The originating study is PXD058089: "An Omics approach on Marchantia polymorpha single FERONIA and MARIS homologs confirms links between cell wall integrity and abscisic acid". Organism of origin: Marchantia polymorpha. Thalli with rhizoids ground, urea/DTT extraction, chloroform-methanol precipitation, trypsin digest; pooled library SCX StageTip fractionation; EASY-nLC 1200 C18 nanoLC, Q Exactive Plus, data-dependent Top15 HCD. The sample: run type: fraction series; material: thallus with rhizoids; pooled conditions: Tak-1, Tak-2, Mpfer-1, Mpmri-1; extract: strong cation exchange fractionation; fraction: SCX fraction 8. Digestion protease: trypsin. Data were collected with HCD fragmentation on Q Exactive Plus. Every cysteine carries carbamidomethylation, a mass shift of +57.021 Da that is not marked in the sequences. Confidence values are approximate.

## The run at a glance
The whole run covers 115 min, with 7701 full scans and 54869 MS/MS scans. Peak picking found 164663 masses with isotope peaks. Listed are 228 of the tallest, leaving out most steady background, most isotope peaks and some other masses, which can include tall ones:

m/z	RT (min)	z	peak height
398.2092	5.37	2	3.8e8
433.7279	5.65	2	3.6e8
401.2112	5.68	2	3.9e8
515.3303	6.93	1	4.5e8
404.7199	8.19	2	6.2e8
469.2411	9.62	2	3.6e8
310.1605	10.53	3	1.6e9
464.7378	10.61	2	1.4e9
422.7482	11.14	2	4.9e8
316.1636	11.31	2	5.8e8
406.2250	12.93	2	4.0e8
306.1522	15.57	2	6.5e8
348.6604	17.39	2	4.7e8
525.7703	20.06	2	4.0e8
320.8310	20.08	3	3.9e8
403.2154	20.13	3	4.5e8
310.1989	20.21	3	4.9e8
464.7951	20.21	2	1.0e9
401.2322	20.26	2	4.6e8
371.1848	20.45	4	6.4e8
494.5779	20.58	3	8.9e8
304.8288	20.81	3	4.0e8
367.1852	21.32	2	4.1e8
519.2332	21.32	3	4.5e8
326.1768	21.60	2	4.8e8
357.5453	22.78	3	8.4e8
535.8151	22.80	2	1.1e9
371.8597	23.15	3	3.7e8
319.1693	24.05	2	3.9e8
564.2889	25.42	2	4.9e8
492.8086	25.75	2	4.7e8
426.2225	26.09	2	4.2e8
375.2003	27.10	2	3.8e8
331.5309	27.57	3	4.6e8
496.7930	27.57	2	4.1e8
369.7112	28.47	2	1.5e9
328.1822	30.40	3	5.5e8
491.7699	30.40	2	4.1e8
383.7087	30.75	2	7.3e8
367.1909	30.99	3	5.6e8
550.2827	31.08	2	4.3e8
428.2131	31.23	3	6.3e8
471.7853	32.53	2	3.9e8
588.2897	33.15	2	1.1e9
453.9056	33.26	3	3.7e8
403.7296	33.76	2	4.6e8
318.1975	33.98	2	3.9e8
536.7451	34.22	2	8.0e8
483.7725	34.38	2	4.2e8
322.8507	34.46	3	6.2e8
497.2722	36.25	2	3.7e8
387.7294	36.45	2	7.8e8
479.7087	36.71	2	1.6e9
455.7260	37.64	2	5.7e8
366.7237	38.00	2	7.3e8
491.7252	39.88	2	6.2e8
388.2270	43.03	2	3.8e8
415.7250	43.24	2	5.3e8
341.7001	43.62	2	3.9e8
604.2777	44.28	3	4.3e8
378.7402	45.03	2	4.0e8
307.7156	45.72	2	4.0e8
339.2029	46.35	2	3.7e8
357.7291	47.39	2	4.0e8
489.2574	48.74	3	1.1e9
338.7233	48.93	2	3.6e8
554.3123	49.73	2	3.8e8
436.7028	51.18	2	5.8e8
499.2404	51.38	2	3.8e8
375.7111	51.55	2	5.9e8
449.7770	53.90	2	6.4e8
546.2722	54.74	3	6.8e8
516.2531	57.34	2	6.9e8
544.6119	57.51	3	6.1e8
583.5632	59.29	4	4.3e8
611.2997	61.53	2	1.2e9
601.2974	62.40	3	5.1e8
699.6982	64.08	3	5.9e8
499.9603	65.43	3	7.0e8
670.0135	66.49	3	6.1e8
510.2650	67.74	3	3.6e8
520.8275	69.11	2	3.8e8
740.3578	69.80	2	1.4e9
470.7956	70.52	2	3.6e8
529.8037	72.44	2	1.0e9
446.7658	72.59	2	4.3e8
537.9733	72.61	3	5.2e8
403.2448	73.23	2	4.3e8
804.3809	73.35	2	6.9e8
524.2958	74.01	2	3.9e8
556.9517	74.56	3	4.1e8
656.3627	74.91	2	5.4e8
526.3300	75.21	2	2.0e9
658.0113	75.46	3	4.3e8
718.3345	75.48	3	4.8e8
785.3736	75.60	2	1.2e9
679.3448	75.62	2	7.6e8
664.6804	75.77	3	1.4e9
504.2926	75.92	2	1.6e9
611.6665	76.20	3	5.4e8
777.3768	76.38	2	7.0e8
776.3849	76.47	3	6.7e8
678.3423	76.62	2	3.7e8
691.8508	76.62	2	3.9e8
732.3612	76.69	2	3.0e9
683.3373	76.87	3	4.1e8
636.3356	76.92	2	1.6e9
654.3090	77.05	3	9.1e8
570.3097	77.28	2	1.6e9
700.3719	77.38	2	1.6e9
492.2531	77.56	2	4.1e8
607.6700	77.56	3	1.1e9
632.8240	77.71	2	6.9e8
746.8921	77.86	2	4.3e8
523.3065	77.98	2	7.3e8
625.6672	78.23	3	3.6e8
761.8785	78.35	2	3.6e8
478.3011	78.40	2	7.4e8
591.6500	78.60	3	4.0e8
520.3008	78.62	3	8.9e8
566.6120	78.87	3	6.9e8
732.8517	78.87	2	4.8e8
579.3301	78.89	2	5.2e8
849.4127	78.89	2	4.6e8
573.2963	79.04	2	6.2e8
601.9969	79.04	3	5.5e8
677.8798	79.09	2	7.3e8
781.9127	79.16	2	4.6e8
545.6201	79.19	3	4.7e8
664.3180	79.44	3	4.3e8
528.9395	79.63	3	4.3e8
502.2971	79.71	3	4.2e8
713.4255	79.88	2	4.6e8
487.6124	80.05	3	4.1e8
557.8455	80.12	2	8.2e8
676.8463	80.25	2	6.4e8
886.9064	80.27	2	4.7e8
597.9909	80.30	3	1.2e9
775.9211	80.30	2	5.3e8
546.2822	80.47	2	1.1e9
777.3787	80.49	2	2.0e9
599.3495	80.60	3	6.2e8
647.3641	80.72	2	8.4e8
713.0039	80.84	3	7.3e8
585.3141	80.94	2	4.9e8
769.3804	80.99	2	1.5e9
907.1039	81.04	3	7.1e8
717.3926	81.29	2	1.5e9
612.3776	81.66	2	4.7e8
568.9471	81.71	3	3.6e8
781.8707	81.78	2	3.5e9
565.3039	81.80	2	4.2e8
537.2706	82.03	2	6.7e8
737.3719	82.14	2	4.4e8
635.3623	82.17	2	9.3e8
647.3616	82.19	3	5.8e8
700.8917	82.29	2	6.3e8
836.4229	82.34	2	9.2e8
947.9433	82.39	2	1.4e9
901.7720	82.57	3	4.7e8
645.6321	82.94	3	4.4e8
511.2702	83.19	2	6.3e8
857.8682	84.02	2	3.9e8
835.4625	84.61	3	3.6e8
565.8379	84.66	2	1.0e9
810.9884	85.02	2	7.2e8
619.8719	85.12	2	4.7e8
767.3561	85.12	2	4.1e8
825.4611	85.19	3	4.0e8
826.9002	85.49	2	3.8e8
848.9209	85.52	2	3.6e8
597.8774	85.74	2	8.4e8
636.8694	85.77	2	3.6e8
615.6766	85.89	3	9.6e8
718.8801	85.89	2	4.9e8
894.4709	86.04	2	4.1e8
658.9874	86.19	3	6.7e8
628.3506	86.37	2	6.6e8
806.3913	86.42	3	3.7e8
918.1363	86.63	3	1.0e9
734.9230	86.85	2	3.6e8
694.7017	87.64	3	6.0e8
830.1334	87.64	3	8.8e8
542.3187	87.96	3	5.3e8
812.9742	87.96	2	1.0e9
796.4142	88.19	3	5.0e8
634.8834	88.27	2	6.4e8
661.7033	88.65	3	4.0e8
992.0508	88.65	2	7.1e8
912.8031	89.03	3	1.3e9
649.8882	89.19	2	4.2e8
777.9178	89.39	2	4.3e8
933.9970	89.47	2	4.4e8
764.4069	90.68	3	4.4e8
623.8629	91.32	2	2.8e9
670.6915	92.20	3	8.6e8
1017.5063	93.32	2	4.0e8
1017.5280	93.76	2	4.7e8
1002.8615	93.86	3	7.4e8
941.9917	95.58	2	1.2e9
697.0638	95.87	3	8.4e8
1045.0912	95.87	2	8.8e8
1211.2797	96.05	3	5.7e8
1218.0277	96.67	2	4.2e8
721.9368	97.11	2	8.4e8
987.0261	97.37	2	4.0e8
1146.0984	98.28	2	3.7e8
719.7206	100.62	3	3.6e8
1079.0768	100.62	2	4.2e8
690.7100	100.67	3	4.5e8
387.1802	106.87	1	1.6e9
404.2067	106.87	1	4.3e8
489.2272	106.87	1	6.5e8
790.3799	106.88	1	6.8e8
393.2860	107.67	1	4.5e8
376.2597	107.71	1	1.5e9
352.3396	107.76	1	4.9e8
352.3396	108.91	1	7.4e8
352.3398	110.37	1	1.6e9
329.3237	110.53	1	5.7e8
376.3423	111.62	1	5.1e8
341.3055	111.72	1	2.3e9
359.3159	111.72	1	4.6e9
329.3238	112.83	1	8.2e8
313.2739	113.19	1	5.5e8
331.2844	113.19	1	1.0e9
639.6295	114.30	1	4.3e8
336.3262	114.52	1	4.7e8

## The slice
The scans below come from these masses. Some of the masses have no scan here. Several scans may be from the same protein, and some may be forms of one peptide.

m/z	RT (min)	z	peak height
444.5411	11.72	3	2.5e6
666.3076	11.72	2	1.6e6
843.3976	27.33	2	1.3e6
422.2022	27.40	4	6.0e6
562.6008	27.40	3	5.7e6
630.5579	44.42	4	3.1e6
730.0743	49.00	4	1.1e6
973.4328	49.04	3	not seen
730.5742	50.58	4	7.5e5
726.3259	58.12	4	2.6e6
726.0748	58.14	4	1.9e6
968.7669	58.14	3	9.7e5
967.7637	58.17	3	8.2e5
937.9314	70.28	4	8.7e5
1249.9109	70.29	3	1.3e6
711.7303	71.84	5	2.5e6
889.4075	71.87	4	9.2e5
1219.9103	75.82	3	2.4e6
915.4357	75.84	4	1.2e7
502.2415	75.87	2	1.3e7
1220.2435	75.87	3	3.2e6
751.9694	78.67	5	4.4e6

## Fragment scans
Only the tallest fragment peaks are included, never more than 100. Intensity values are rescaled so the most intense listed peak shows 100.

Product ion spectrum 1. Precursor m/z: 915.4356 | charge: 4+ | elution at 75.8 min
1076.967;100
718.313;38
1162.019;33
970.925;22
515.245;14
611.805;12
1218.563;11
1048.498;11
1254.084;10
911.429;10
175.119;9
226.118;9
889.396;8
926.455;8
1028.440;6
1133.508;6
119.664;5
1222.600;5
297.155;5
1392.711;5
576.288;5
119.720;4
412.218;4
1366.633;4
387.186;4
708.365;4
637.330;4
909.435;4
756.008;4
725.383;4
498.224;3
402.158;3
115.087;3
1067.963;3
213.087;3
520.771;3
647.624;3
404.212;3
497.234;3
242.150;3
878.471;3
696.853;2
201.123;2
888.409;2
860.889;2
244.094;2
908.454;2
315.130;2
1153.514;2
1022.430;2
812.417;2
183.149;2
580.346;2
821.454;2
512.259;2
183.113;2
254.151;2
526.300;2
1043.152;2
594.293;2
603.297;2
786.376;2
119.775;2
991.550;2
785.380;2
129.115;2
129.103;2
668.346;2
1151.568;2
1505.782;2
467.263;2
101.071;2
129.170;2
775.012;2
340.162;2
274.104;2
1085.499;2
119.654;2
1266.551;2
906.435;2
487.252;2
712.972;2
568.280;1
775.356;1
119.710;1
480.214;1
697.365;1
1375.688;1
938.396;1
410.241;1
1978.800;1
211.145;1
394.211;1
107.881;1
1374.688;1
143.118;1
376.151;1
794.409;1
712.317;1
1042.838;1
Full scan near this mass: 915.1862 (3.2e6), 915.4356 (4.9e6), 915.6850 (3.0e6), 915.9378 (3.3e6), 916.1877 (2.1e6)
Matched peaks: {"y1": 175.119, "y8": 938.396, "y14^2": 775.356, "y16^2": 860.889, "y17^2": 889.396, "y18^2": 970.925, "y18^3": 647.624, "y19^2": 1028.440, "y20^2": 1076.967, "y20^3": 718.313, "y21^2": 1133.508, "y21^3": 756.008, "y22^2": 1162.019, "y22^3": 775.012, "y23^2": 1218.563, "y24^2": 1254.084, "y26^2": 1366.633, "y26^3": 911.429, "y30^3": 1048.498, "b2": 201.123, "b4": 387.186, "b5": 515.245, "b7": 725.383, "b8": 812.417, "b9": 926.455, "b11": 1151.568, "b12": 1222.600, "b14": 1392.711, "b15": 1505.782, "y20-H2O^2": 1067.963, "y22-NH3^2": 1153.514, "b2-H2O": 183.113, "b3-H2O": 254.151, "b5-H2O": 497.234, "b5-NH3": 498.224, "b6-H2O": 594.293, "b8-H2O": 794.409, "b9-H2O": 908.454, "b9-NH3": 909.435, "b14-H2O": 1374.688, "b14-NH3": 1375.688, "a5": 487.252, "int(PL-CO)": 183.149, "int(PL)": 211.145, "int(PD)": 213.087, "int(QP)": 226.118, "int(ALG)": 242.150, "int(DQ)": 244.094, "int(SAD)": 274.104, "int(PQA)": 297.155, "int(ADQ)": 315.130, "int(NPQ)": 340.162, "int(PDY)": 376.151, "int(SADQ)": 402.158, "int(PQAL)": 410.241, "int(PLSN)": 412.218, "int(PQALG)": 467.263, "int(PQALGL)": 580.346, "int(PLSNPQ)": 637.330, "Imm-Q": 101.071, "Imm-R": 129.115}
Possible peptides:
1. LSADQPLSNPQALGLPDYGGNAGRPTESHYSSSDR at M+1 | very high

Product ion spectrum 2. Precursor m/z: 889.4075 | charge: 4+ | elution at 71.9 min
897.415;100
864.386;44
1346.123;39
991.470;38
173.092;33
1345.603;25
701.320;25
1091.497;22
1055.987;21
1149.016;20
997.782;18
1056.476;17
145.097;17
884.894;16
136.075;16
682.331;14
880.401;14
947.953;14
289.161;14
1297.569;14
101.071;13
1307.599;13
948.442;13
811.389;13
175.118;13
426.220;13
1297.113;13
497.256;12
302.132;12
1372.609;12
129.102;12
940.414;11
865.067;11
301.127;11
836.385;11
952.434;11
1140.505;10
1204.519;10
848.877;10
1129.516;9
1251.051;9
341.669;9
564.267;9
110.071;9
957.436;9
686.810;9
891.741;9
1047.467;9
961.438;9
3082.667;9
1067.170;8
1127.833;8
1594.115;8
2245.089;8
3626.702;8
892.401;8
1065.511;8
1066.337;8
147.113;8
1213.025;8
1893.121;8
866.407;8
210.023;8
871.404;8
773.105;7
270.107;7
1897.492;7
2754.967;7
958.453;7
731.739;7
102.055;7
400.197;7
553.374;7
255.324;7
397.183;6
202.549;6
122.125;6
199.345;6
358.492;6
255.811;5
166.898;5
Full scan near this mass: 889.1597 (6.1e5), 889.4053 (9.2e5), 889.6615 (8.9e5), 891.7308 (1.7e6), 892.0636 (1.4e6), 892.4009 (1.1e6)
Matched peaks: {"y1": 175.118, "y3": 289.161, "y4": 426.220, "y5": 497.256, "y7": 682.331, "y7^2": 341.669, "y8": 811.389, "y9": 940.414, "y12": 1297.569, "y15^2": 848.877, "y17^2": 947.953, "y18^2": 991.470, "y19^2": 1055.987, "y20^2": 1091.497, "y21^2": 1149.016, "y22^2": 1213.025, "y24^2": 1297.113, "y24^3": 865.067, "y25^2": 1345.603, "y25^3": 897.415, "y30^3": 1127.833, "b2": 173.092, "b3": 302.132, "b5": 564.267, "b6": 701.320, "b7": 864.386, "b8": 961.438, "b10": 1129.516, "b12": 1372.609, "b12^2": 686.810, "b22^2": 1251.051, "b23^2": 1307.599, "y8-H2O^2": 397.183, "y19-NH3^2": 1047.467, "y21-NH3^2": 1140.505, "y22-NH3^2": 1204.519, "b16-NH3^2": 871.404, "a2": 145.097, "a7": 836.385, "p-NH3^4": 884.894, "int(HY)": 301.127, "int(YVH)": 400.197, "Imm-Q": 101.071, "Imm-E": 102.055, "Imm-H": 110.071, "Imm-Y": 136.075}
Possible peptides:
1. TAEYVHYPPAQDAESVVERNDELEEGQAHGGR at M+1 | high

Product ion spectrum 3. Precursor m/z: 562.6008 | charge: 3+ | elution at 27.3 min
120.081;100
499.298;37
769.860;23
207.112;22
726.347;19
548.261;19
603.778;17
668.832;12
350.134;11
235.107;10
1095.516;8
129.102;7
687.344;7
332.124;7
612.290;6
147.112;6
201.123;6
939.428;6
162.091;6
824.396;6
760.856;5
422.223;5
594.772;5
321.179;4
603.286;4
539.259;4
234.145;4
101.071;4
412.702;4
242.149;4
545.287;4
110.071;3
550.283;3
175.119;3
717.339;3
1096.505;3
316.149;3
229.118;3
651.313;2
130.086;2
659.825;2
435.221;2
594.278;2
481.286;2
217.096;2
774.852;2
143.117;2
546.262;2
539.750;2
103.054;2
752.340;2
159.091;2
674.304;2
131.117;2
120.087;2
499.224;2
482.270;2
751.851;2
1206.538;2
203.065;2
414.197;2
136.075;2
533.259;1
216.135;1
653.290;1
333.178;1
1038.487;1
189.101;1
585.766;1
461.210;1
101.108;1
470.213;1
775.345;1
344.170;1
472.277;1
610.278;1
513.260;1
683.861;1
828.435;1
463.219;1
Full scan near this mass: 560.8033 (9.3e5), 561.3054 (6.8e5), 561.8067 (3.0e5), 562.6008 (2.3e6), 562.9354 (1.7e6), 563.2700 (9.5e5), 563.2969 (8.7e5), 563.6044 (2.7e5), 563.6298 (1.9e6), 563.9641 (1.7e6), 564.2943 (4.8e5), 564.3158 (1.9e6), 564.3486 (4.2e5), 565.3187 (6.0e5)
Matched peaks: {"y1": 147.112, "y2": 234.145, "y3": 321.179, "y4": 422.223, "y5": 550.283, "y6": 687.344, "y6^2": 344.170, "y7": 824.396, "y7^2": 412.702, "y8": 939.428, "y8^2": 470.213, "y9": 1038.487, "y10": 1095.516, "y10^2": 548.261, "y11^2": 612.290, "y12^2": 668.832, "y13^2": 726.347, "y14^2": 769.860, "b2": 235.107, "b3": 350.134, "b4": 463.219, "y1-H2O": 129.102, "y1-NH3": 130.086, "y2-H2O": 216.135, "y5-NH3": 533.259, "y8-H2O^2": 461.210, "y10-H2O^2": 539.259, "y10-NH3^2": 539.750, "y11-NH3": 1206.538, "y11-H2O^2": 603.286, "y11-NH3^2": 603.778, "y12-H2O^2": 659.825, "y13-H2O^2": 717.339, "y14-H2O^2": 760.856, "b2-H2O": 217.096, "b3-H2O": 332.124, "b12-H2O^2": 674.304, "a2": 207.112, "a4": 435.221, "int(DL-CO)": 201.123, "int(SD)": 203.065, "int(DL)": 229.118, "int(LQ)": 242.149, "int(SDL)": 316.149, "int(DLQG)": 414.197, "Imm-Q": 101.071, "Imm-K": 101.108, "Imm-H": 110.071, "Imm-F": 120.081}
Possible peptides:
1. FSDLQGVDHHQTSSK | very high

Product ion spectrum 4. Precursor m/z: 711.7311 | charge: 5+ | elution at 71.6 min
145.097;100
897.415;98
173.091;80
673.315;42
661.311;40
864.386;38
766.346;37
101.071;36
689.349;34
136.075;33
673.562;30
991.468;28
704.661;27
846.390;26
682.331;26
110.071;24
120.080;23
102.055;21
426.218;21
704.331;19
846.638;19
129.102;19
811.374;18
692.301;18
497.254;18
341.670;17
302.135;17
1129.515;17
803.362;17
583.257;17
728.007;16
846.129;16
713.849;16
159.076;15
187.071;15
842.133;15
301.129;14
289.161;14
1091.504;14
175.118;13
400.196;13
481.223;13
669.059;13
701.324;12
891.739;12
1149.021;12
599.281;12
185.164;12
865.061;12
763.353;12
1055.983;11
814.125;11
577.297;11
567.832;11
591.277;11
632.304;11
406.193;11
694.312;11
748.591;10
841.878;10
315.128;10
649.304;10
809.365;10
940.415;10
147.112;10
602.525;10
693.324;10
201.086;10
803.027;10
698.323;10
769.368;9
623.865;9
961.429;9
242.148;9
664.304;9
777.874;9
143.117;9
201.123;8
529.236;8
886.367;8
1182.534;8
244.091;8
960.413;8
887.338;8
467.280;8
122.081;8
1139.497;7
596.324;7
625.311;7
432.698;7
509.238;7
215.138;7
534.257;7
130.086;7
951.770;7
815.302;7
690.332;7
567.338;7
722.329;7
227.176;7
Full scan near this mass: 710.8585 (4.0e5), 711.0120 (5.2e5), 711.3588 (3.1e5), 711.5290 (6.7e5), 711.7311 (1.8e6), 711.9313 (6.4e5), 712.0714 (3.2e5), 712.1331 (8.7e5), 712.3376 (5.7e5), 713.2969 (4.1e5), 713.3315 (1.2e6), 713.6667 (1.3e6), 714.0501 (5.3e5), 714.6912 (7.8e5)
Matched peaks: {"y1": 175.118, "y3": 289.161, "y4": 426.218, "y5": 497.254, "y6": 625.311, "y7": 682.331, "y7^2": 341.670, "y8": 811.374, "y8^2": 406.193, "y9": 940.415, "y11": 1182.534, "y16^3": 599.281, "y17^3": 632.304, "y18^2": 991.468, "y18^3": 661.311, "y19^2": 1055.983, "y19^3": 704.331, "y20^2": 1091.504, "y20^3": 728.007, "y21^2": 1149.021, "y21^3": 766.346, "y24^3": 865.061, "y25^3": 897.415, "y26^3": 951.770, "b2": 173.091, "b3": 302.135, "b6": 701.324, "b7": 864.386, "b7^2": 432.698, "b8": 961.429, "b8^2": 481.223, "b10": 1129.515, "b13^2": 722.329, "y11-NH3^2": 583.257, "a2": 145.097, "int(DA-CO)": 159.076, "int(DA)": 187.071, "int(AE)": 201.086, "int(QD)": 244.091, "int(HY)": 301.129, "int(AQD)": 315.128, "int(YVH)": 400.196, "int(EYVH)": 529.236, "Imm-Q": 101.071, "Imm-E": 102.055, "Imm-H": 110.071, "Imm-Y": 136.075, "y19^3 iso1": 704.661}
Possible peptides:
1. TAEYVHYPPAQDAESVVERNDELEEGQAHGGR at M+1 | very high

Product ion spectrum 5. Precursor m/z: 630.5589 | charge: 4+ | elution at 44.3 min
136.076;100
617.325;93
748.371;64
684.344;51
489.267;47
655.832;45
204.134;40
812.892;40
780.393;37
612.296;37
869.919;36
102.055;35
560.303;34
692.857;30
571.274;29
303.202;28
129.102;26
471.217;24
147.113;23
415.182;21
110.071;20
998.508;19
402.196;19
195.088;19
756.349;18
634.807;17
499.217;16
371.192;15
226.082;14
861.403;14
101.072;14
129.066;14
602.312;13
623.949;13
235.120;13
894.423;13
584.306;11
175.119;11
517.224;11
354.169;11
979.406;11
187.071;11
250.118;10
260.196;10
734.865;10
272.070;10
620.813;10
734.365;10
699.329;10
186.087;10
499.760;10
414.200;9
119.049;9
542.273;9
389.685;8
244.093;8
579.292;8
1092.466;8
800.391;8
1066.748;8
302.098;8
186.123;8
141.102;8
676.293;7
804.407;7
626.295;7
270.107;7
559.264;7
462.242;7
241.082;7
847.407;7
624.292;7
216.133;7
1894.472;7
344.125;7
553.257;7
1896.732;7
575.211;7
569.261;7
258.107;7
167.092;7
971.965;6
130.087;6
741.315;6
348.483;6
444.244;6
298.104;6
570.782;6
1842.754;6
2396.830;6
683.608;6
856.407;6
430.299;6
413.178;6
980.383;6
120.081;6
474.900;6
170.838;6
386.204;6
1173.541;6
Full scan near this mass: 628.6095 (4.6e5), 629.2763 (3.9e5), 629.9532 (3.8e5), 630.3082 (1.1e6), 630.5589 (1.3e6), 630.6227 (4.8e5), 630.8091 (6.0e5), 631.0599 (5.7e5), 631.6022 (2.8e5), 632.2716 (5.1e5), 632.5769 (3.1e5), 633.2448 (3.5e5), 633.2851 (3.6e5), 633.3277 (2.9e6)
Matched peaks: {"y1": 147.113, "y2": 204.134, "y3": 303.202, "y5": 489.267, "y6": 560.303, "y7": 617.325, "y8": 780.393, "y9": 894.423, "y17^3": 553.257, "b2": 129.066, "b5": 462.242, "b11": 998.508, "b11^2": 499.760, "b15^2": 655.832, "b16^2": 684.344, "b17^2": 748.371, "b18^2": 812.892, "b18^3": 542.273, "b19^2": 869.919, "y1-H2O": 129.102, "y1-NH3": 130.087, "y2-H2O": 186.123, "b5-H2O": 444.244, "b19-NH3^2": 861.403, "a2": 101.072, "int(HG-CO)": 167.092, "int(GQ)": 186.087, "int(GE)": 187.071, "int(HG)": 195.088, "int(EN-H2O)": 226.082, "int(PH)": 235.120, "int(EN)": 244.093, "int(QE)": 258.107, "Imm-E": 102.055, "Imm-H": 110.071, "Imm-Y": 136.076}
Possible peptides:
1. AGVPHGVVSGHPSGAGQENYGAGEVGK at M+1 | very high

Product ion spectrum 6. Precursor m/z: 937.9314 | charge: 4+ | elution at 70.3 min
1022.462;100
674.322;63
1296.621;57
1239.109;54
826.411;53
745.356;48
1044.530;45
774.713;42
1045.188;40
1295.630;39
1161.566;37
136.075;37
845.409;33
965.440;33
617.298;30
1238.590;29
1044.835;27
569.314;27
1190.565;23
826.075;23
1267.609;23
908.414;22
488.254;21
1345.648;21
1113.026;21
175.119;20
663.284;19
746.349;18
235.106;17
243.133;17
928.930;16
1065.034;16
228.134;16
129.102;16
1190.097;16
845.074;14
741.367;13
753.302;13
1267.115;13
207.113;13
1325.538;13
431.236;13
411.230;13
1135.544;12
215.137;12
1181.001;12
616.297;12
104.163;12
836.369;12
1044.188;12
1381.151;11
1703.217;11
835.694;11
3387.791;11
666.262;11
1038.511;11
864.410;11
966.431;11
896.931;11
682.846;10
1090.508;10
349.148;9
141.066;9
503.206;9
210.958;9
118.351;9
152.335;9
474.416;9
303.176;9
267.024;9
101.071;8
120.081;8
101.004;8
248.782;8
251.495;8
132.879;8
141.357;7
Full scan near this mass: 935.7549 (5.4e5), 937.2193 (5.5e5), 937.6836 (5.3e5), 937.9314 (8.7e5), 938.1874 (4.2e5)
Matched peaks: {"y1": 175.119, "y2": 303.176, "y4": 431.236, "y5": 488.254, "y6": 617.298, "y7": 674.322, "y8": 745.356, "y9": 908.414, "y10": 965.440, "y11": 1022.462, "y12": 1135.544, "y28^3": 864.410, "b2": 235.106, "b6": 666.262, "b7": 753.302, "b13-H2O": 1325.538, "a2": 207.113, "int(LGG)": 228.134, "int(GGYA)": 349.148, "Imm-Q": 101.071, "Imm-F": 120.081, "Imm-Y": 136.075}
Possible peptides:
1. SFSSQESPYGSSVPN[+0.9840]AKPSEAGTGTSALGGYAGEGGAQR at M+1 | moderate
2. SFSSQESPYGSSVPNAKPSEAGTGTSALGGYAGEGGAQR at M+2 | very low
Deamidation and a 13C precursor both add about 1 Da.

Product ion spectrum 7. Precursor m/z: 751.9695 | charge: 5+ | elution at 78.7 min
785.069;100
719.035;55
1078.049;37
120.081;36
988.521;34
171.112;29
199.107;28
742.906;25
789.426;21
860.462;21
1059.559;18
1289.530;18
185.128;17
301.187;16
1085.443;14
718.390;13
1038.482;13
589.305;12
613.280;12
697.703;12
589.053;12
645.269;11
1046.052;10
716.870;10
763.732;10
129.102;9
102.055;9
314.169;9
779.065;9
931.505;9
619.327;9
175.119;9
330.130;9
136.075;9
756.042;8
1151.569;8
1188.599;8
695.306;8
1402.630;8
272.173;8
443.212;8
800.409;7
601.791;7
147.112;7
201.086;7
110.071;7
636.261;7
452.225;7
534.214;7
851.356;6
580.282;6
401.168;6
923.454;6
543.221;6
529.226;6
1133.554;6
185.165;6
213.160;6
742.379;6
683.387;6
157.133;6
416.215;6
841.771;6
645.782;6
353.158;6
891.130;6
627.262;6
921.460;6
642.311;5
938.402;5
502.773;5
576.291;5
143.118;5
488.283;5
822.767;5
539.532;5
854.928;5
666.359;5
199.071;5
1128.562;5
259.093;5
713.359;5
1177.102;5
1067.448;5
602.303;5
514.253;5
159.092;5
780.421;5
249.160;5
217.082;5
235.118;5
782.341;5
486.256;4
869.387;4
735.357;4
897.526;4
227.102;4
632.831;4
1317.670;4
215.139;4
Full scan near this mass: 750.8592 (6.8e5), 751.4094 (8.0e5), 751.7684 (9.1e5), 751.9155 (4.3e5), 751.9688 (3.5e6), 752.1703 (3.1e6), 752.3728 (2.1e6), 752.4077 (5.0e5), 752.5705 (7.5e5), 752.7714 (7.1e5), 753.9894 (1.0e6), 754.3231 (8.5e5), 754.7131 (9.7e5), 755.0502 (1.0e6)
Matched peaks: {"y1": 147.112, "y3": 301.187, "y4": 416.215, "y6": 666.359, "y8": 923.454, "y9": 1038.482, "y10": 1151.569, "y10^2": 576.291, "y11^2": 632.831, "y13^2": 716.870, "y20^2": 1078.049, "y20^3": 719.035, "y21^2": 1128.562, "y22^2": 1177.102, "y22^3": 785.069, "y23^3": 822.767, "y24^3": 841.771, "b3": 353.158, "b4": 452.225, "b5": 580.282, "b6": 695.306, "b7": 782.341, "b8": 869.387, "b10": 1085.443, "b10^2": 543.221, "b12": 1289.530, "b12^2": 645.269, "b13": 1402.630, "y1-H2O": 129.102, "y10-H2O": 1133.554, "y12-H2O": 1317.670, "b2-NH3": 199.071, "b8-H2O": 851.356, "b9-H2O": 938.402, "b10-H2O": 1067.448, "b10-H2O^2": 534.214, "b12-H2O^2": 636.261, "int(GL-CO)": 143.118, "int(AL-CO)": 157.133, "int(GL)": 171.112, "int(AL)": 185.128, "int(PT)": 199.107, "int(SE)": 217.082, "Imm-E": 102.055, "Imm-H": 110.071, "Imm-F": 120.081}
Possible peptides:
1. SQHVQDSSSEFGLPTPMRPP[+15.9949]GAPALLDEQHLDGPK at M+1 | low
2. SQHVQDSSSEFGLPTPM[+15.9949]RPPGAPALLDEQHLDGPK at M+1 | low
These differ only in where the modification sits.

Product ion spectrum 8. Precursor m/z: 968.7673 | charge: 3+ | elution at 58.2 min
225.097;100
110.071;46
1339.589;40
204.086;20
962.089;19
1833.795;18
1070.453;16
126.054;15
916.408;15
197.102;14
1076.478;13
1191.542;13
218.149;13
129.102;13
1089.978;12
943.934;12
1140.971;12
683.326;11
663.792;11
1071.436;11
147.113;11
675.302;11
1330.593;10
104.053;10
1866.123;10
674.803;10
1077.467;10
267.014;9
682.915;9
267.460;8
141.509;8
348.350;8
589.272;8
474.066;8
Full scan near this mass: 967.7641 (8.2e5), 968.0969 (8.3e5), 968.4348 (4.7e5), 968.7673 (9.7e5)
Matched peaks: {"y1": 147.113, "y2": 218.149, "y9": 1076.478, "y10^2": 589.272, "y12^2": 674.803, "y17^2": 916.408, "b2": 225.097, "b10": 1070.453, "b13": 1339.589, "y1-H2O": 129.102, "y12-H2O": 1330.593, "a2": 197.102, "p-NH3^3": 962.089, "Imm-M": 104.053, "Imm-H": 110.071, "y12^2 iso1": 675.302}
Possible peptides:
1. HSPAETTNMTPTAVDGNTHQEEGFMAK at M+3 | high

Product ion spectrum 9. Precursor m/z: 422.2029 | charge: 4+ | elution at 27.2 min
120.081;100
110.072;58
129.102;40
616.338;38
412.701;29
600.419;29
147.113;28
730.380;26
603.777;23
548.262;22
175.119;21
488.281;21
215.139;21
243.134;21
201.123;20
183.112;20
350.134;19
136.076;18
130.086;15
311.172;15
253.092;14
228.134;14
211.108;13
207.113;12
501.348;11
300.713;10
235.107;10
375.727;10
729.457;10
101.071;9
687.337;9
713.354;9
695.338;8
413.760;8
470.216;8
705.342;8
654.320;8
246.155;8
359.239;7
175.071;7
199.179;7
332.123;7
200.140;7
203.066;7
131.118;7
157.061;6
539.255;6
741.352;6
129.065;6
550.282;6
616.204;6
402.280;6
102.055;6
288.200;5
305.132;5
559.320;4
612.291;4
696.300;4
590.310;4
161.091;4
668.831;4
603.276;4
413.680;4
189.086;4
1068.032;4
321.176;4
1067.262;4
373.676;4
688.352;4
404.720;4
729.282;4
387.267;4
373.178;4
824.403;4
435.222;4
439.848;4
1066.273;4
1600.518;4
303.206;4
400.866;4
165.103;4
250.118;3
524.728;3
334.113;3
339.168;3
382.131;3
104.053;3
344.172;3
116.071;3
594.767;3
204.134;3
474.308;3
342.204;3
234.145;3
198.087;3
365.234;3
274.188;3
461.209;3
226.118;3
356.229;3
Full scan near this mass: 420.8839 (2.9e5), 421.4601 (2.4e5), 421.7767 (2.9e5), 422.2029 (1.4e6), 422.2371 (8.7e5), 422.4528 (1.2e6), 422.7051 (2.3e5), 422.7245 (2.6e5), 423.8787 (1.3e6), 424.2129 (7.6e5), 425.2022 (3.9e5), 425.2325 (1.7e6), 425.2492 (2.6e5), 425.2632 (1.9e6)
Same neutral mass as scan 3, in a different charge state and at about the same time. The peaks in common include that scan's y6, y6^2, y7, y7^2, y8^2, y10^2, y11^2 and y12^2.
Matched peaks: {"y1": 147.113, "y2": 234.145, "y3": 321.176, "y3^2": 161.091, "y5": 550.282, "y6": 687.337, "y6^2": 344.172, "y7": 824.403, "y7^2": 412.701, "y8^2": 470.216, "y10^2": 548.262, "y11^2": 612.291, "y12^2": 668.831, "b2": 235.107, "b3": 350.134, "y1-H2O": 129.102, "y1-NH3": 130.086, "y8-H2O^2": 461.209, "y10-H2O^2": 539.255, "y11-H2O^2": 603.276, "y11-NH3^2": 603.777, "b3-H2O": 332.123, "a2": 207.113, "Imm-Q": 101.071, "Imm-H": 110.072, "Imm-F": 120.081}
Possible peptides:
1. FSDLQGVDHHQTSSK | very high
Likely co-fragmented peptide: LNGAEIAR (2+), giving y1 175.119, b2 228.134, y2 246.155, y3 359.239, y4 488.281, y5 559.320, y6 616.338, y7 730.380

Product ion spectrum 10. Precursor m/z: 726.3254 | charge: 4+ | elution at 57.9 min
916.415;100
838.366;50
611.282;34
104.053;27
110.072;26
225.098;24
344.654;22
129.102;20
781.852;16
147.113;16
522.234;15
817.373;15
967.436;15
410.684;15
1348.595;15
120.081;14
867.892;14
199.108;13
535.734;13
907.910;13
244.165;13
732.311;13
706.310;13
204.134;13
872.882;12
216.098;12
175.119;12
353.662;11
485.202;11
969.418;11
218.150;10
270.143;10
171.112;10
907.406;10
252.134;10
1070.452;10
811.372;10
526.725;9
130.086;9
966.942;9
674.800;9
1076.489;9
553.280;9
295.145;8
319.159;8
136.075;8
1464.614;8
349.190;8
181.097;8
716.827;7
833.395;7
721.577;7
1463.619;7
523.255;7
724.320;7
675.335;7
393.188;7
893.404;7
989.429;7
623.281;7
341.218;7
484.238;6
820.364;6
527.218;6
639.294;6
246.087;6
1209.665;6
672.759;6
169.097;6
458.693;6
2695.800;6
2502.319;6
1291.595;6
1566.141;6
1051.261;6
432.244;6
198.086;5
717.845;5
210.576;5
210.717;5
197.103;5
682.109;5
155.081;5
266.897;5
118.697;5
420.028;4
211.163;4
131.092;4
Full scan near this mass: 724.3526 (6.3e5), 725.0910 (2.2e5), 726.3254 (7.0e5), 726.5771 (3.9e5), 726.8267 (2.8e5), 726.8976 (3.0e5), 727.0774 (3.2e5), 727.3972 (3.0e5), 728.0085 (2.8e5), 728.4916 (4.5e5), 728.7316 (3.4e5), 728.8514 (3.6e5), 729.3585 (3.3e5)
Matched peaks: {"y1": 147.113, "y2": 218.150, "y3": 349.190, "y5": 553.280, "y7": 811.372, "y9": 1076.489, "y11": 1291.595, "y12": 1348.595, "y12^2": 674.800, "y13": 1463.619, "y13^2": 732.311, "y14^2": 781.852, "y15^2": 817.373, "y16^2": 867.892, "y17^2": 916.415, "y17^3": 611.282, "y18^2": 966.942, "b2": 225.098, "b4": 393.188, "b5": 522.234, "b6": 623.281, "b7": 724.320, "b8": 838.366, "b9": 969.418, "b9^2": 485.202, "b10": 1070.452, "b10^2": 535.734, "y1-H2O": 129.102, "y1-NH3": 130.086, "y17-H2O^2": 907.406, "y17-NH3^2": 907.910, "b7-H2O": 706.310, "b7-H2O^2": 353.662, "b8-H2O": 820.364, "b8-H2O^2": 410.684, "b10-H2O^2": 526.725, "b10-NH3^2": 527.218, "a2": 197.103, "p-H2O^4": 721.577, "int(PA)": 169.097, "int(AV)": 171.112, "int(TP-H2O)": 181.097, "int(TN-H2O)": 198.086, "int(TP)": 199.108, "int(TN)": 216.098, "int(PTA-H2O)": 252.134, "int(PTA)": 270.143, "int(PTAVD)": 484.238, "Imm-M": 104.053, "Imm-H": 110.072, "Imm-F": 120.081, "y18^2 iso1": 967.436, "y13 iso1": 1464.614}
Possible peptides:
1. HSPAETTNMTPTAVDGNTHQEEGFMAK at M+1 | very high

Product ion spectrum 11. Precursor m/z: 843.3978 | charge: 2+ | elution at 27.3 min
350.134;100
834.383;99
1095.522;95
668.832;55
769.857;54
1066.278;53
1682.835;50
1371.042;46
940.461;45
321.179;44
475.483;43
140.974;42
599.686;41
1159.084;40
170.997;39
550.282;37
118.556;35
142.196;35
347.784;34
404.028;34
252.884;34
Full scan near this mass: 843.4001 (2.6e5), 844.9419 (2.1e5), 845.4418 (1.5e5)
Same neutral mass as scan 3, at another charge and at about the same time. Shared peaks include that scan's b3, y3, y5, y10, y12^2 and y14^2.
Matched peaks: {"y3": 321.179, "y5": 550.282, "y10": 1095.522, "y12^2": 668.832, "y14^2": 769.857, "b3": 350.134, "p-H2O^2": 834.383}
Possible peptides:
1. FSDLQGVDHHQTSSK | high

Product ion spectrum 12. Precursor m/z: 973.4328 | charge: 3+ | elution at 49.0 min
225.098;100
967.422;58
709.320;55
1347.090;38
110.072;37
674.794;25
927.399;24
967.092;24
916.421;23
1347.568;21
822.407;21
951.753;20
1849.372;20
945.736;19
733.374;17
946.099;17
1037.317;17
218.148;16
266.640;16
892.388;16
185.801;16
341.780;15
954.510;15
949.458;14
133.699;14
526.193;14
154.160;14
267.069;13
Matched peaks: {"y2": 218.148, "y12^2": 674.794, "y17^2": 916.421, "y25^2": 1347.090, "b2": 225.098, "p-H2O^3": 967.092, "p-NH3^3": 967.422, "Imm-H": 110.072}
Possible peptides:
1. HSPAETTNM[+15.9949]TPTAVDGNTHQEEGFMAK at M+1 | low

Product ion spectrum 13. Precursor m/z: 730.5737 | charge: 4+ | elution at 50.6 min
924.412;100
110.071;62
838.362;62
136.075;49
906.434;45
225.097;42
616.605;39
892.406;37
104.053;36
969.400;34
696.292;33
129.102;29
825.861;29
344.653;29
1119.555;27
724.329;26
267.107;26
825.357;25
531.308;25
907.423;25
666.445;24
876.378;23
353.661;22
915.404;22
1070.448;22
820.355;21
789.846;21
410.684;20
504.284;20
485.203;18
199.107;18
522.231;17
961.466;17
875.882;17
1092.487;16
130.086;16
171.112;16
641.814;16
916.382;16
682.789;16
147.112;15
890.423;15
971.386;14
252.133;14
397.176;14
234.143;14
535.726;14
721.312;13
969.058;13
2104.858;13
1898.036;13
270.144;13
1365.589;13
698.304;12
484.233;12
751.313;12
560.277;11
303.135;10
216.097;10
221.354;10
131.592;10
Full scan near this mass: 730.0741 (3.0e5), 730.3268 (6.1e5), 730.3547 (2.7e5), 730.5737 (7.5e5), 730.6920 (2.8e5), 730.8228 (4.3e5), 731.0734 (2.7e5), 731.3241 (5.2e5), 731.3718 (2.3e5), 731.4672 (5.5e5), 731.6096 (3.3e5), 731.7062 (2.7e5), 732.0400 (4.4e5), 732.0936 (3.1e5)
Matched peaks: {"y1": 147.112, "y6": 698.304, "y9": 1092.487, "y12^2": 682.789, "y14^2": 789.846, "y15^2": 825.357, "y16^2": 875.882, "y17^2": 924.412, "y17^3": 616.605, "b2": 225.097, "b5": 522.231, "b7": 724.329, "b8": 838.362, "b9": 969.400, "b9^2": 485.203, "b10": 1070.448, "b10^2": 535.726, "y1-H2O": 129.102, "y1-NH3": 130.086, "y17-CH4SO^2": 892.406, "y17-H2O^2": 915.404, "b6-H2O^2": 303.135, "b7-H2O^2": 353.661, "b8-H2O": 820.355, "b8-H2O^2": 410.684, "int(AV)": 171.112, "int(TP)": 199.107, "int(TN)": 216.097, "int(PTA-H2O)": 252.133, "int(PTA)": 270.144, "int(PTAVD)": 484.233, "Imm-M": 104.053, "Imm-H": 110.071, "y15^2 iso1": 825.861, "y16^2 iso1": 876.378}
Possible peptides:
1. HSPAETTNMTPTAVDGNTHQEEGFM[+15.9949]AK at M+2 | very high

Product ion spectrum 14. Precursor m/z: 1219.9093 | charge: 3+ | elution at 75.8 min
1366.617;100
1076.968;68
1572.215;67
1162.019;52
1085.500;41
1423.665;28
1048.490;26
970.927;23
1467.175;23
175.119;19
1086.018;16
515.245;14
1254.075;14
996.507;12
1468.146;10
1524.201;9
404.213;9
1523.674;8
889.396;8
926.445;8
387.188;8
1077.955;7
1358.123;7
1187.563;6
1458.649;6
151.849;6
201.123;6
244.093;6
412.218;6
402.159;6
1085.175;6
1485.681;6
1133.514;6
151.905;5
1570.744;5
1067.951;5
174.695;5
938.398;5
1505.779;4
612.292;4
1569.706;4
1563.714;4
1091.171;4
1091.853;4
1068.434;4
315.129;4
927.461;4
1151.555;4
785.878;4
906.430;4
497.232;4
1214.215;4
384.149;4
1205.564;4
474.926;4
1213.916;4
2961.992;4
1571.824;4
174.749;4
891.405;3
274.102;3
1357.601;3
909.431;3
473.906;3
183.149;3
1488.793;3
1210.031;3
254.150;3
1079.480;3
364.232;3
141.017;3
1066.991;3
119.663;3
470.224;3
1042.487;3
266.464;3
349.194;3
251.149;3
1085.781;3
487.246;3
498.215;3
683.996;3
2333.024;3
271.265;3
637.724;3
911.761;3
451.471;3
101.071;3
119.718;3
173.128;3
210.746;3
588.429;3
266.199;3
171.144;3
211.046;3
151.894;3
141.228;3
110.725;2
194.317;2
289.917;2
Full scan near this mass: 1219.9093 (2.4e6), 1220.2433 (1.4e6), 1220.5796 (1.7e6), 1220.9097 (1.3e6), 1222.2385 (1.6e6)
Matched peaks: {"y1": 175.119, "y8": 938.398, "y17^2": 889.396, "y18^2": 970.927, "y20^2": 1076.968, "y21^2": 1133.514, "y22^2": 1162.019, "y24^2": 1254.075, "y26^2": 1366.617, "y27^2": 1423.665, "y28^2": 1467.175, "y30^2": 1572.215, "b2": 201.123, "b4": 387.188, "b5": 515.245, "b6": 612.292, "b9": 926.445, "b11": 1151.555, "b15": 1505.779, "y20-H2O^2": 1067.951, "y20-NH3^2": 1068.434, "y23-NH3^2": 1210.031, "y26-NH3^2": 1358.123, "y28-NH3^2": 1458.649, "y30-NH3^2": 1563.714, "b3-H2O": 254.150, "b5-H2O": 497.232, "b5-NH3": 498.215, "b9-NH3": 909.431, "b12-NH3": 1205.564, "b15-NH3": 1488.793, "a2": 173.128, "p-H2O^3": 1213.916, "p-NH3^3": 1214.215, "int(DQ)": 244.093, "int(SAD)": 274.102, "int(ADQ)": 315.129, "int(SADQ)": 402.159, "int(PLSN)": 412.218, "Imm-Q": 101.071}
Possible peptides:
1. LSADQPLSNPQALGLPDYGGNAGRPTESHYSSSDR | high

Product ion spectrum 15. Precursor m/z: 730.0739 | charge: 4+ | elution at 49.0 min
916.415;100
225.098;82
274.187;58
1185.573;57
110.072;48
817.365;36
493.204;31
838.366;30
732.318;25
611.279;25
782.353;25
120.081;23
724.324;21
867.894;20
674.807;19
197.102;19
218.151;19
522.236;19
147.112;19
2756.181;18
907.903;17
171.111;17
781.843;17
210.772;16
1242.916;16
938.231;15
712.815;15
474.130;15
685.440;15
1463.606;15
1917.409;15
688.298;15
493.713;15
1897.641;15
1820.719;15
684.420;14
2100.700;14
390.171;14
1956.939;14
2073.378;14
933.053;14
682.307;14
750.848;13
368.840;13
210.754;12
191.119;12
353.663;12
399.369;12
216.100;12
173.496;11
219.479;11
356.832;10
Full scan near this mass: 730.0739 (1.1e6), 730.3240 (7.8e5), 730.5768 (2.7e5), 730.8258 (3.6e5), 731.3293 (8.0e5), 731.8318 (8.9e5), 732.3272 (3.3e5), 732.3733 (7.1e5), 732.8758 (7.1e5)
Matched peaks: {"y1": 147.112, "y2": 218.151, "y12^2": 674.807, "y13": 1463.606, "y13^2": 732.318, "y14^2": 781.843, "y15^2": 817.365, "y16^2": 867.894, "y17^2": 916.415, "y17^3": 611.279, "b2": 225.098, "b5": 522.236, "b7": 724.324, "b8": 838.366, "b9^2": 493.204, "y17-NH3^2": 907.903, "b7-H2O^2": 353.663, "a2": 197.102, "int(AV)": 171.111, "Imm-H": 110.072, "Imm-F": 120.081}
Possible peptides:
1. HSPAETTNM[+15.9949]TPTAVDGNTHQEEGFMAK | very high

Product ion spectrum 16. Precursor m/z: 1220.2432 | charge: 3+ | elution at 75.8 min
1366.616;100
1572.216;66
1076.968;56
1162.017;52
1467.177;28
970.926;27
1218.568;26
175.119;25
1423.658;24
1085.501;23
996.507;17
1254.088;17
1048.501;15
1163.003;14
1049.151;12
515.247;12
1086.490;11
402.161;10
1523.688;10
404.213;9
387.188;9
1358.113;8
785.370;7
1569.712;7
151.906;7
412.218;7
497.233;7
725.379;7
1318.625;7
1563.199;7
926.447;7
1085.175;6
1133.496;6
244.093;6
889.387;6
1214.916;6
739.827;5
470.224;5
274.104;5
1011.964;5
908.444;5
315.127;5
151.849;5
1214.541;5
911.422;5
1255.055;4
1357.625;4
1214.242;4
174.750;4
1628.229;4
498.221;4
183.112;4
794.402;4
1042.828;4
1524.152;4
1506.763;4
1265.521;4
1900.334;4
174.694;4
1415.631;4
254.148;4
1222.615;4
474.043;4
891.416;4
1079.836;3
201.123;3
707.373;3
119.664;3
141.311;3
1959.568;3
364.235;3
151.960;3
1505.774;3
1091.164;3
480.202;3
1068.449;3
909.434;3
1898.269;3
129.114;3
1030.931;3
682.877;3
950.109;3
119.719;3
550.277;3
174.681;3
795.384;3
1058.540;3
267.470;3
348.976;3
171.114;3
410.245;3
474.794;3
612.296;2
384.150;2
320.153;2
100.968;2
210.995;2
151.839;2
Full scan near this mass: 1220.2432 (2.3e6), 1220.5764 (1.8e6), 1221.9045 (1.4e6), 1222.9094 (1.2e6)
Matched peaks: {"y1": 175.119, "y11": 1265.521, "y13^2": 739.827, "y17^2": 889.387, "y18^2": 970.926, "y20^2": 1076.968, "y21^2": 1133.496, "y22^2": 1162.017, "y23^2": 1218.568, "y24^2": 1254.088, "y26^2": 1366.616, "y27^2": 1423.658, "y28^2": 1467.177, "y29^2": 1523.688, "y30^2": 1572.216, "b2": 201.123, "b4": 387.188, "b5": 515.247, "b6": 612.296, "b7": 725.379, "b9": 926.447, "b12": 1222.615, "b15": 1505.774, "y20-NH3^2": 1068.449, "y26-H2O^2": 1357.625, "y26-NH3^2": 1358.113, "b2-H2O": 183.112, "b3-H2O": 254.148, "b5-H2O": 497.233, "b5-NH3": 498.221, "b7-H2O": 707.373, "b8-H2O": 794.402, "b8-NH3": 795.384, "b9-H2O": 908.444, "b9-NH3": 909.434, "p-NH3^3": 1214.242, "int(LG)": 171.114, "int(DQ)": 244.093, "int(SAD)": 274.104, "int(ADQ)": 315.127, "int(SADQ)": 402.161, "int(PLSN)": 412.218, "Imm-R": 129.114}
Possible peptides:
1. LSADQPLSNPQALGLPDYGGNAGRPTESHYSSSDR at M+1 | very high

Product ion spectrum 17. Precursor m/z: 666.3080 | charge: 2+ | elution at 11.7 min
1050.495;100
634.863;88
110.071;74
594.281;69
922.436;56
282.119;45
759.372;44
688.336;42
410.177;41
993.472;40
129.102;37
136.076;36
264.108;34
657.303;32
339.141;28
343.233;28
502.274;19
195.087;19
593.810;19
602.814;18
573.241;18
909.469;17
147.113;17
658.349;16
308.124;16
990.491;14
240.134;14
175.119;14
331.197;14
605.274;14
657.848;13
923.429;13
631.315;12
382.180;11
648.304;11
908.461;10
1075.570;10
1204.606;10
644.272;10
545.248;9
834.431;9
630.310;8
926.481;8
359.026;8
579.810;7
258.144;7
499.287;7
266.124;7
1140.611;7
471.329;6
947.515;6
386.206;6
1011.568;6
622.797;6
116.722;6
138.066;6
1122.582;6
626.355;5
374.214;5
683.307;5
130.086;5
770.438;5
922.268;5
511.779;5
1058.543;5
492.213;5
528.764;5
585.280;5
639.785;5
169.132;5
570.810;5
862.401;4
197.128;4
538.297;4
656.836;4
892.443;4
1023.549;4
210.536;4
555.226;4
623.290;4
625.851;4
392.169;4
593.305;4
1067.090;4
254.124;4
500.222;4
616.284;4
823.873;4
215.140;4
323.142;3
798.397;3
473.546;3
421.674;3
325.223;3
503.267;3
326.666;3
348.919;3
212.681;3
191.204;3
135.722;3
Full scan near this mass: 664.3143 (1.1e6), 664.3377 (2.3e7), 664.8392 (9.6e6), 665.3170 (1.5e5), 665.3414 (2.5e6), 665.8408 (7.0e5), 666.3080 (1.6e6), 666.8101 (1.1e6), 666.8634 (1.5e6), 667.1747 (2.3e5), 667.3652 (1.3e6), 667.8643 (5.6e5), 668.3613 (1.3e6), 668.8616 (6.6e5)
Matched peaks: {"y1": 175.119, "y3": 374.214, "y5": 502.274, "y6": 631.315, "y7": 688.336, "y8": 759.372, "y9": 922.436, "y10": 993.472, "y11": 1050.495, "y12^2": 594.281, "y13^2": 622.797, "b3": 282.119, "b4": 339.141, "b5": 410.177, "b6": 573.241, "b7": 644.272, "y12-H2O^2": 585.280, "b3-H2O": 264.108, "b5-H2O": 392.169, "b6-H2O": 555.226, "a3": 254.124, "a5": 382.180, "a6": 545.248, "a7": 616.284, "p-H2O^2": 657.303, "int(GH)": 195.087, "int(HGA)": 266.124, "Imm-H": 110.071, "Imm-Y": 136.076}
Possible peptides:
1. SGHGAYAGEGAAQR | very high

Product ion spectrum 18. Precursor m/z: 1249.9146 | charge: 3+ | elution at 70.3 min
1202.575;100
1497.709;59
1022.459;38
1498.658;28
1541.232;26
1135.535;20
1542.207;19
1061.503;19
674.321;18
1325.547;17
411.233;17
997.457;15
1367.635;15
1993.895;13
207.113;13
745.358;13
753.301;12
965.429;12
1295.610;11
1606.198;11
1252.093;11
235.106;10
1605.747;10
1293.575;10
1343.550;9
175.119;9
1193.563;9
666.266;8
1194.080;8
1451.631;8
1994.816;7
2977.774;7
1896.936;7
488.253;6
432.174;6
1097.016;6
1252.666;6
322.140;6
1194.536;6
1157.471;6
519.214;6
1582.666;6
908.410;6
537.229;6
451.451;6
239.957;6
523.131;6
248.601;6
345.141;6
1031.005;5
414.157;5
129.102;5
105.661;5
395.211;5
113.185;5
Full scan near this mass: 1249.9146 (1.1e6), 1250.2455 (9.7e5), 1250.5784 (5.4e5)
Matched peaks: {"y1": 175.119, "y5": 488.253, "y7": 674.321, "y8": 745.358, "y9": 908.410, "y10": 965.429, "y11": 1022.459, "y12": 1135.535, "y22": 1993.895, "y22^2": 997.457, "y23^2": 1061.503, "y24^2": 1097.016, "y26^2": 1202.575, "y27^2": 1252.093, "y28^2": 1295.610, "y30^2": 1367.635, "y32^2": 1497.709, "y33^2": 1541.232, "y34^2": 1605.747, "b2": 235.106, "b3": 322.140, "b5": 537.229, "b6": 666.266, "b7": 753.301, "b11": 1157.471, "b13": 1343.550, "y26-H2O^2": 1193.563, "y26-NH3^2": 1194.080, "b5-H2O": 519.214, "b13-H2O": 1325.547, "a2": 207.113, "int(PNAK)": 411.233}
Possible peptides:
1. SFSSQESPYGSSVPNAKPSEAGTGTSALGGYAGEGGAQR at M+1 | very high

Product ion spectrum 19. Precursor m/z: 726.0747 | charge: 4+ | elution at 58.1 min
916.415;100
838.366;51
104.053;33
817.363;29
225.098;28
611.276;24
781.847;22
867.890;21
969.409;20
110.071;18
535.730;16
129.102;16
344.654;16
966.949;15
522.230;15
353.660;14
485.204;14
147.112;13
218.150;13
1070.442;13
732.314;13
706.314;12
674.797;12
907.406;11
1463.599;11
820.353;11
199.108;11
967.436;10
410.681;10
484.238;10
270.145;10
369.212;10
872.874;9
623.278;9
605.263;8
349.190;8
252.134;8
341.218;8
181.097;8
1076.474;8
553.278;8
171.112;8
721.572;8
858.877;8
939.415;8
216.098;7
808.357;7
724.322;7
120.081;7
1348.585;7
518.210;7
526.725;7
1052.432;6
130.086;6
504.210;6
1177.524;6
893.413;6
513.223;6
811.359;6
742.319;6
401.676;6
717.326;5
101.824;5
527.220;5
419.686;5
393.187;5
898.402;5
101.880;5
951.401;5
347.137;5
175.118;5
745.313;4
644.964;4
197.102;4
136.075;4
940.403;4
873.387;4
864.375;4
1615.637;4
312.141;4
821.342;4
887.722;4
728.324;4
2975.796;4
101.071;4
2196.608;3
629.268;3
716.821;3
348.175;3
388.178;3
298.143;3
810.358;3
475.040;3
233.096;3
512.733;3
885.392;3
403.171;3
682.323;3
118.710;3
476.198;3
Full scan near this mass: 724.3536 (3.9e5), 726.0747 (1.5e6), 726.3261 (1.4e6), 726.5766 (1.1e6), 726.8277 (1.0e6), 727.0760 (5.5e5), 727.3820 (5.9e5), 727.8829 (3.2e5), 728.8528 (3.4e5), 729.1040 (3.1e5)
Compared with scan 15, this peptide measures about 16.00 Da lighter. Shared peaks include that scan's y12^2, y13, y13^2, y14^2, y15^2, y16^2, y17^2 and y17^3. Shifted by that mass, divided by the ion's charge: that scan's b9^2 to 485.204.
Matched peaks: {"y1": 147.112, "y2": 218.150, "y3": 349.190, "y5": 553.278, "y6": 682.323, "y7": 811.359, "y8": 939.415, "y9": 1076.474, "y10": 1177.524, "y12": 1348.585, "y12^2": 674.797, "y13": 1463.599, "y13^2": 732.314, "y14^2": 781.847, "y15^2": 817.363, "y16^2": 867.890, "y17^2": 916.415, "y17^3": 611.276, "y18^2": 966.949, "y18^3": 644.964, "b2": 225.098, "b4": 393.187, "b5": 522.230, "b6": 623.278, "b6^2": 312.141, "b7": 724.322, "b8": 838.366, "b8^2": 419.686, "b9": 969.409, "b9^2": 485.204, "b10": 1070.442, "b10^2": 535.730, "y1-H2O": 129.102, "y1-NH3": 130.086, "y15-H2O^2": 808.357, "y16-H2O^2": 858.877, "y17-H2O^2": 907.406, "b6-H2O": 605.263, "b7-H2O": 706.314, "b7-H2O^2": 353.660, "b8-H2O": 820.353, "b8-NH3": 821.342, "b8-H2O^2": 410.681, "b9-H2O": 951.401, "b9-H2O^2": 476.198, "b10-H2O": 1052.432, "b10-H2O^2": 526.725, "b10-NH3^2": 527.220, "a2": 197.102, "p-H2O^4": 721.572, "int(AV)": 171.112, "int(TP-H2O)": 181.097, "int(TP)": 199.108, "int(TN)": 216.098, "int(MT)": 233.096, "int(PTA-H2O)": 252.134, "int(PTA)": 270.145, "int(TNM)": 347.137, "int(PTAV)": 369.212, "int(PTAVD)": 484.238, "Imm-Q": 101.071, "Imm-M": 104.053, "Imm-H": 110.071, "Imm-F": 120.081}
Possible peptides:
1. HSPAETTNMTPTAVDGNTHQEEGFMAK | very high

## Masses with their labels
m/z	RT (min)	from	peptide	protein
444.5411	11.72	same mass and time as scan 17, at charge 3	SGHGAYAGEGAAQR	Dehydrin (A0AAF6BSE8)
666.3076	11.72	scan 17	SGHGAYAGEGAAQR	Dehydrin (A0AAF6BSE8)
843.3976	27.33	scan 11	FSDLQGVDHHQTSSK	Dehydrin (A0AAF6BSE8)
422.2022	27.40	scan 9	FSDLQGVDHHQTSSK	Dehydrin (A0AAF6BSE8)
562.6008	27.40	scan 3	FSDLQGVDHHQTSSK	Dehydrin (A0AAF6BSE8)
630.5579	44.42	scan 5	AGVPHGVVSGHPSGAGQENYGAGEVGK at M+1	Dehydrin (A0AAF6BSE8)
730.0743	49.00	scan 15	HSPAETTNM[+15.9949]TPTAVDGNTHQEEGFMAK	Dehydrin (A0AAF6BSE8)
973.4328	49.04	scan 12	HSPAETTNM[+15.9949]TPTAVDGNTHQEEGFMAK at M+1 (uncertain)	Dehydrin (A0AAF6BSE8), if the peptide is right
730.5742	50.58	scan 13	HSPAETTNMTPTAVDGNTHQEEGFM[+15.9949]AK at M+2	Dehydrin (A0AAF6BSE8)
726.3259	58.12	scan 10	HSPAETTNMTPTAVDGNTHQEEGFMAK at M+1	Dehydrin (A0AAF6BSE8)
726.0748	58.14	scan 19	HSPAETTNMTPTAVDGNTHQEEGFMAK	Dehydrin (A0AAF6BSE8)
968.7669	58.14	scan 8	HSPAETTNMTPTAVDGNTHQEEGFMAK at M+3	Dehydrin (A0AAF6BSE8)
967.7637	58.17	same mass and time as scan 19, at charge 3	HSPAETTNMTPTAVDGNTHQEEGFMAK	Dehydrin (A0AAF6BSE8)
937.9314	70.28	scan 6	SFSSQESPYGSSVPN[+0.9840]AKPSEAGTGTSALGGYAGEGGAQR at M+1 (uncertain)	Dehydrin (A0AAF6BSE8)
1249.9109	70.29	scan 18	SFSSQESPYGSSVPNAKPSEAGTGTSALGGYAGEGGAQR at M+1	Dehydrin (A0AAF6BSE8)
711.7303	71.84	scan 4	TAEYVHYPPAQDAESVVERNDELEEGQAHGGR at M+1	Dehydrin (A0AAF6BSE8)
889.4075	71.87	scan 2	TAEYVHYPPAQDAESVVERNDELEEGQAHGGR at M+1	Dehydrin (A0AAF6BSE8)
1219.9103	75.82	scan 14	LSADQPLSNPQALGLPDYGGNAGRPTESHYSSSDR	Dehydrin (A0AAF6BSE8)
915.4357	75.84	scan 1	LSADQPLSNPQALGLPDYGGNAGRPTESHYSSSDR at M+1	Dehydrin (A0AAF6BSE8)
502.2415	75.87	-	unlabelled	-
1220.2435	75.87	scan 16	LSADQPLSNPQALGLPDYGGNAGRPTESHYSSSDR at M+1	Dehydrin (A0AAF6BSE8)
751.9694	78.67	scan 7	SQHVQDSSSEFGLPTPMRPP[+15.9949]GAPALLDEQHLDGPK at M+1 (site uncertain)	Dehydrin (A0AAF6BSE8)

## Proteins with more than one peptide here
- Scans 1, 2, 3, 4, 5, 6, 7, 8, 9, 10, 11, 13, 14, 15, 16, 17, 18 and 19: 8 peptides of Dehydrin (Mp_6g15610, A0AAF6BSE8). These scans cover residues 62-93, 105-139, 148-161, 230-268, 280-314, 340-366 and 405-446 of its 505 residues. Scan 12 may belong here too.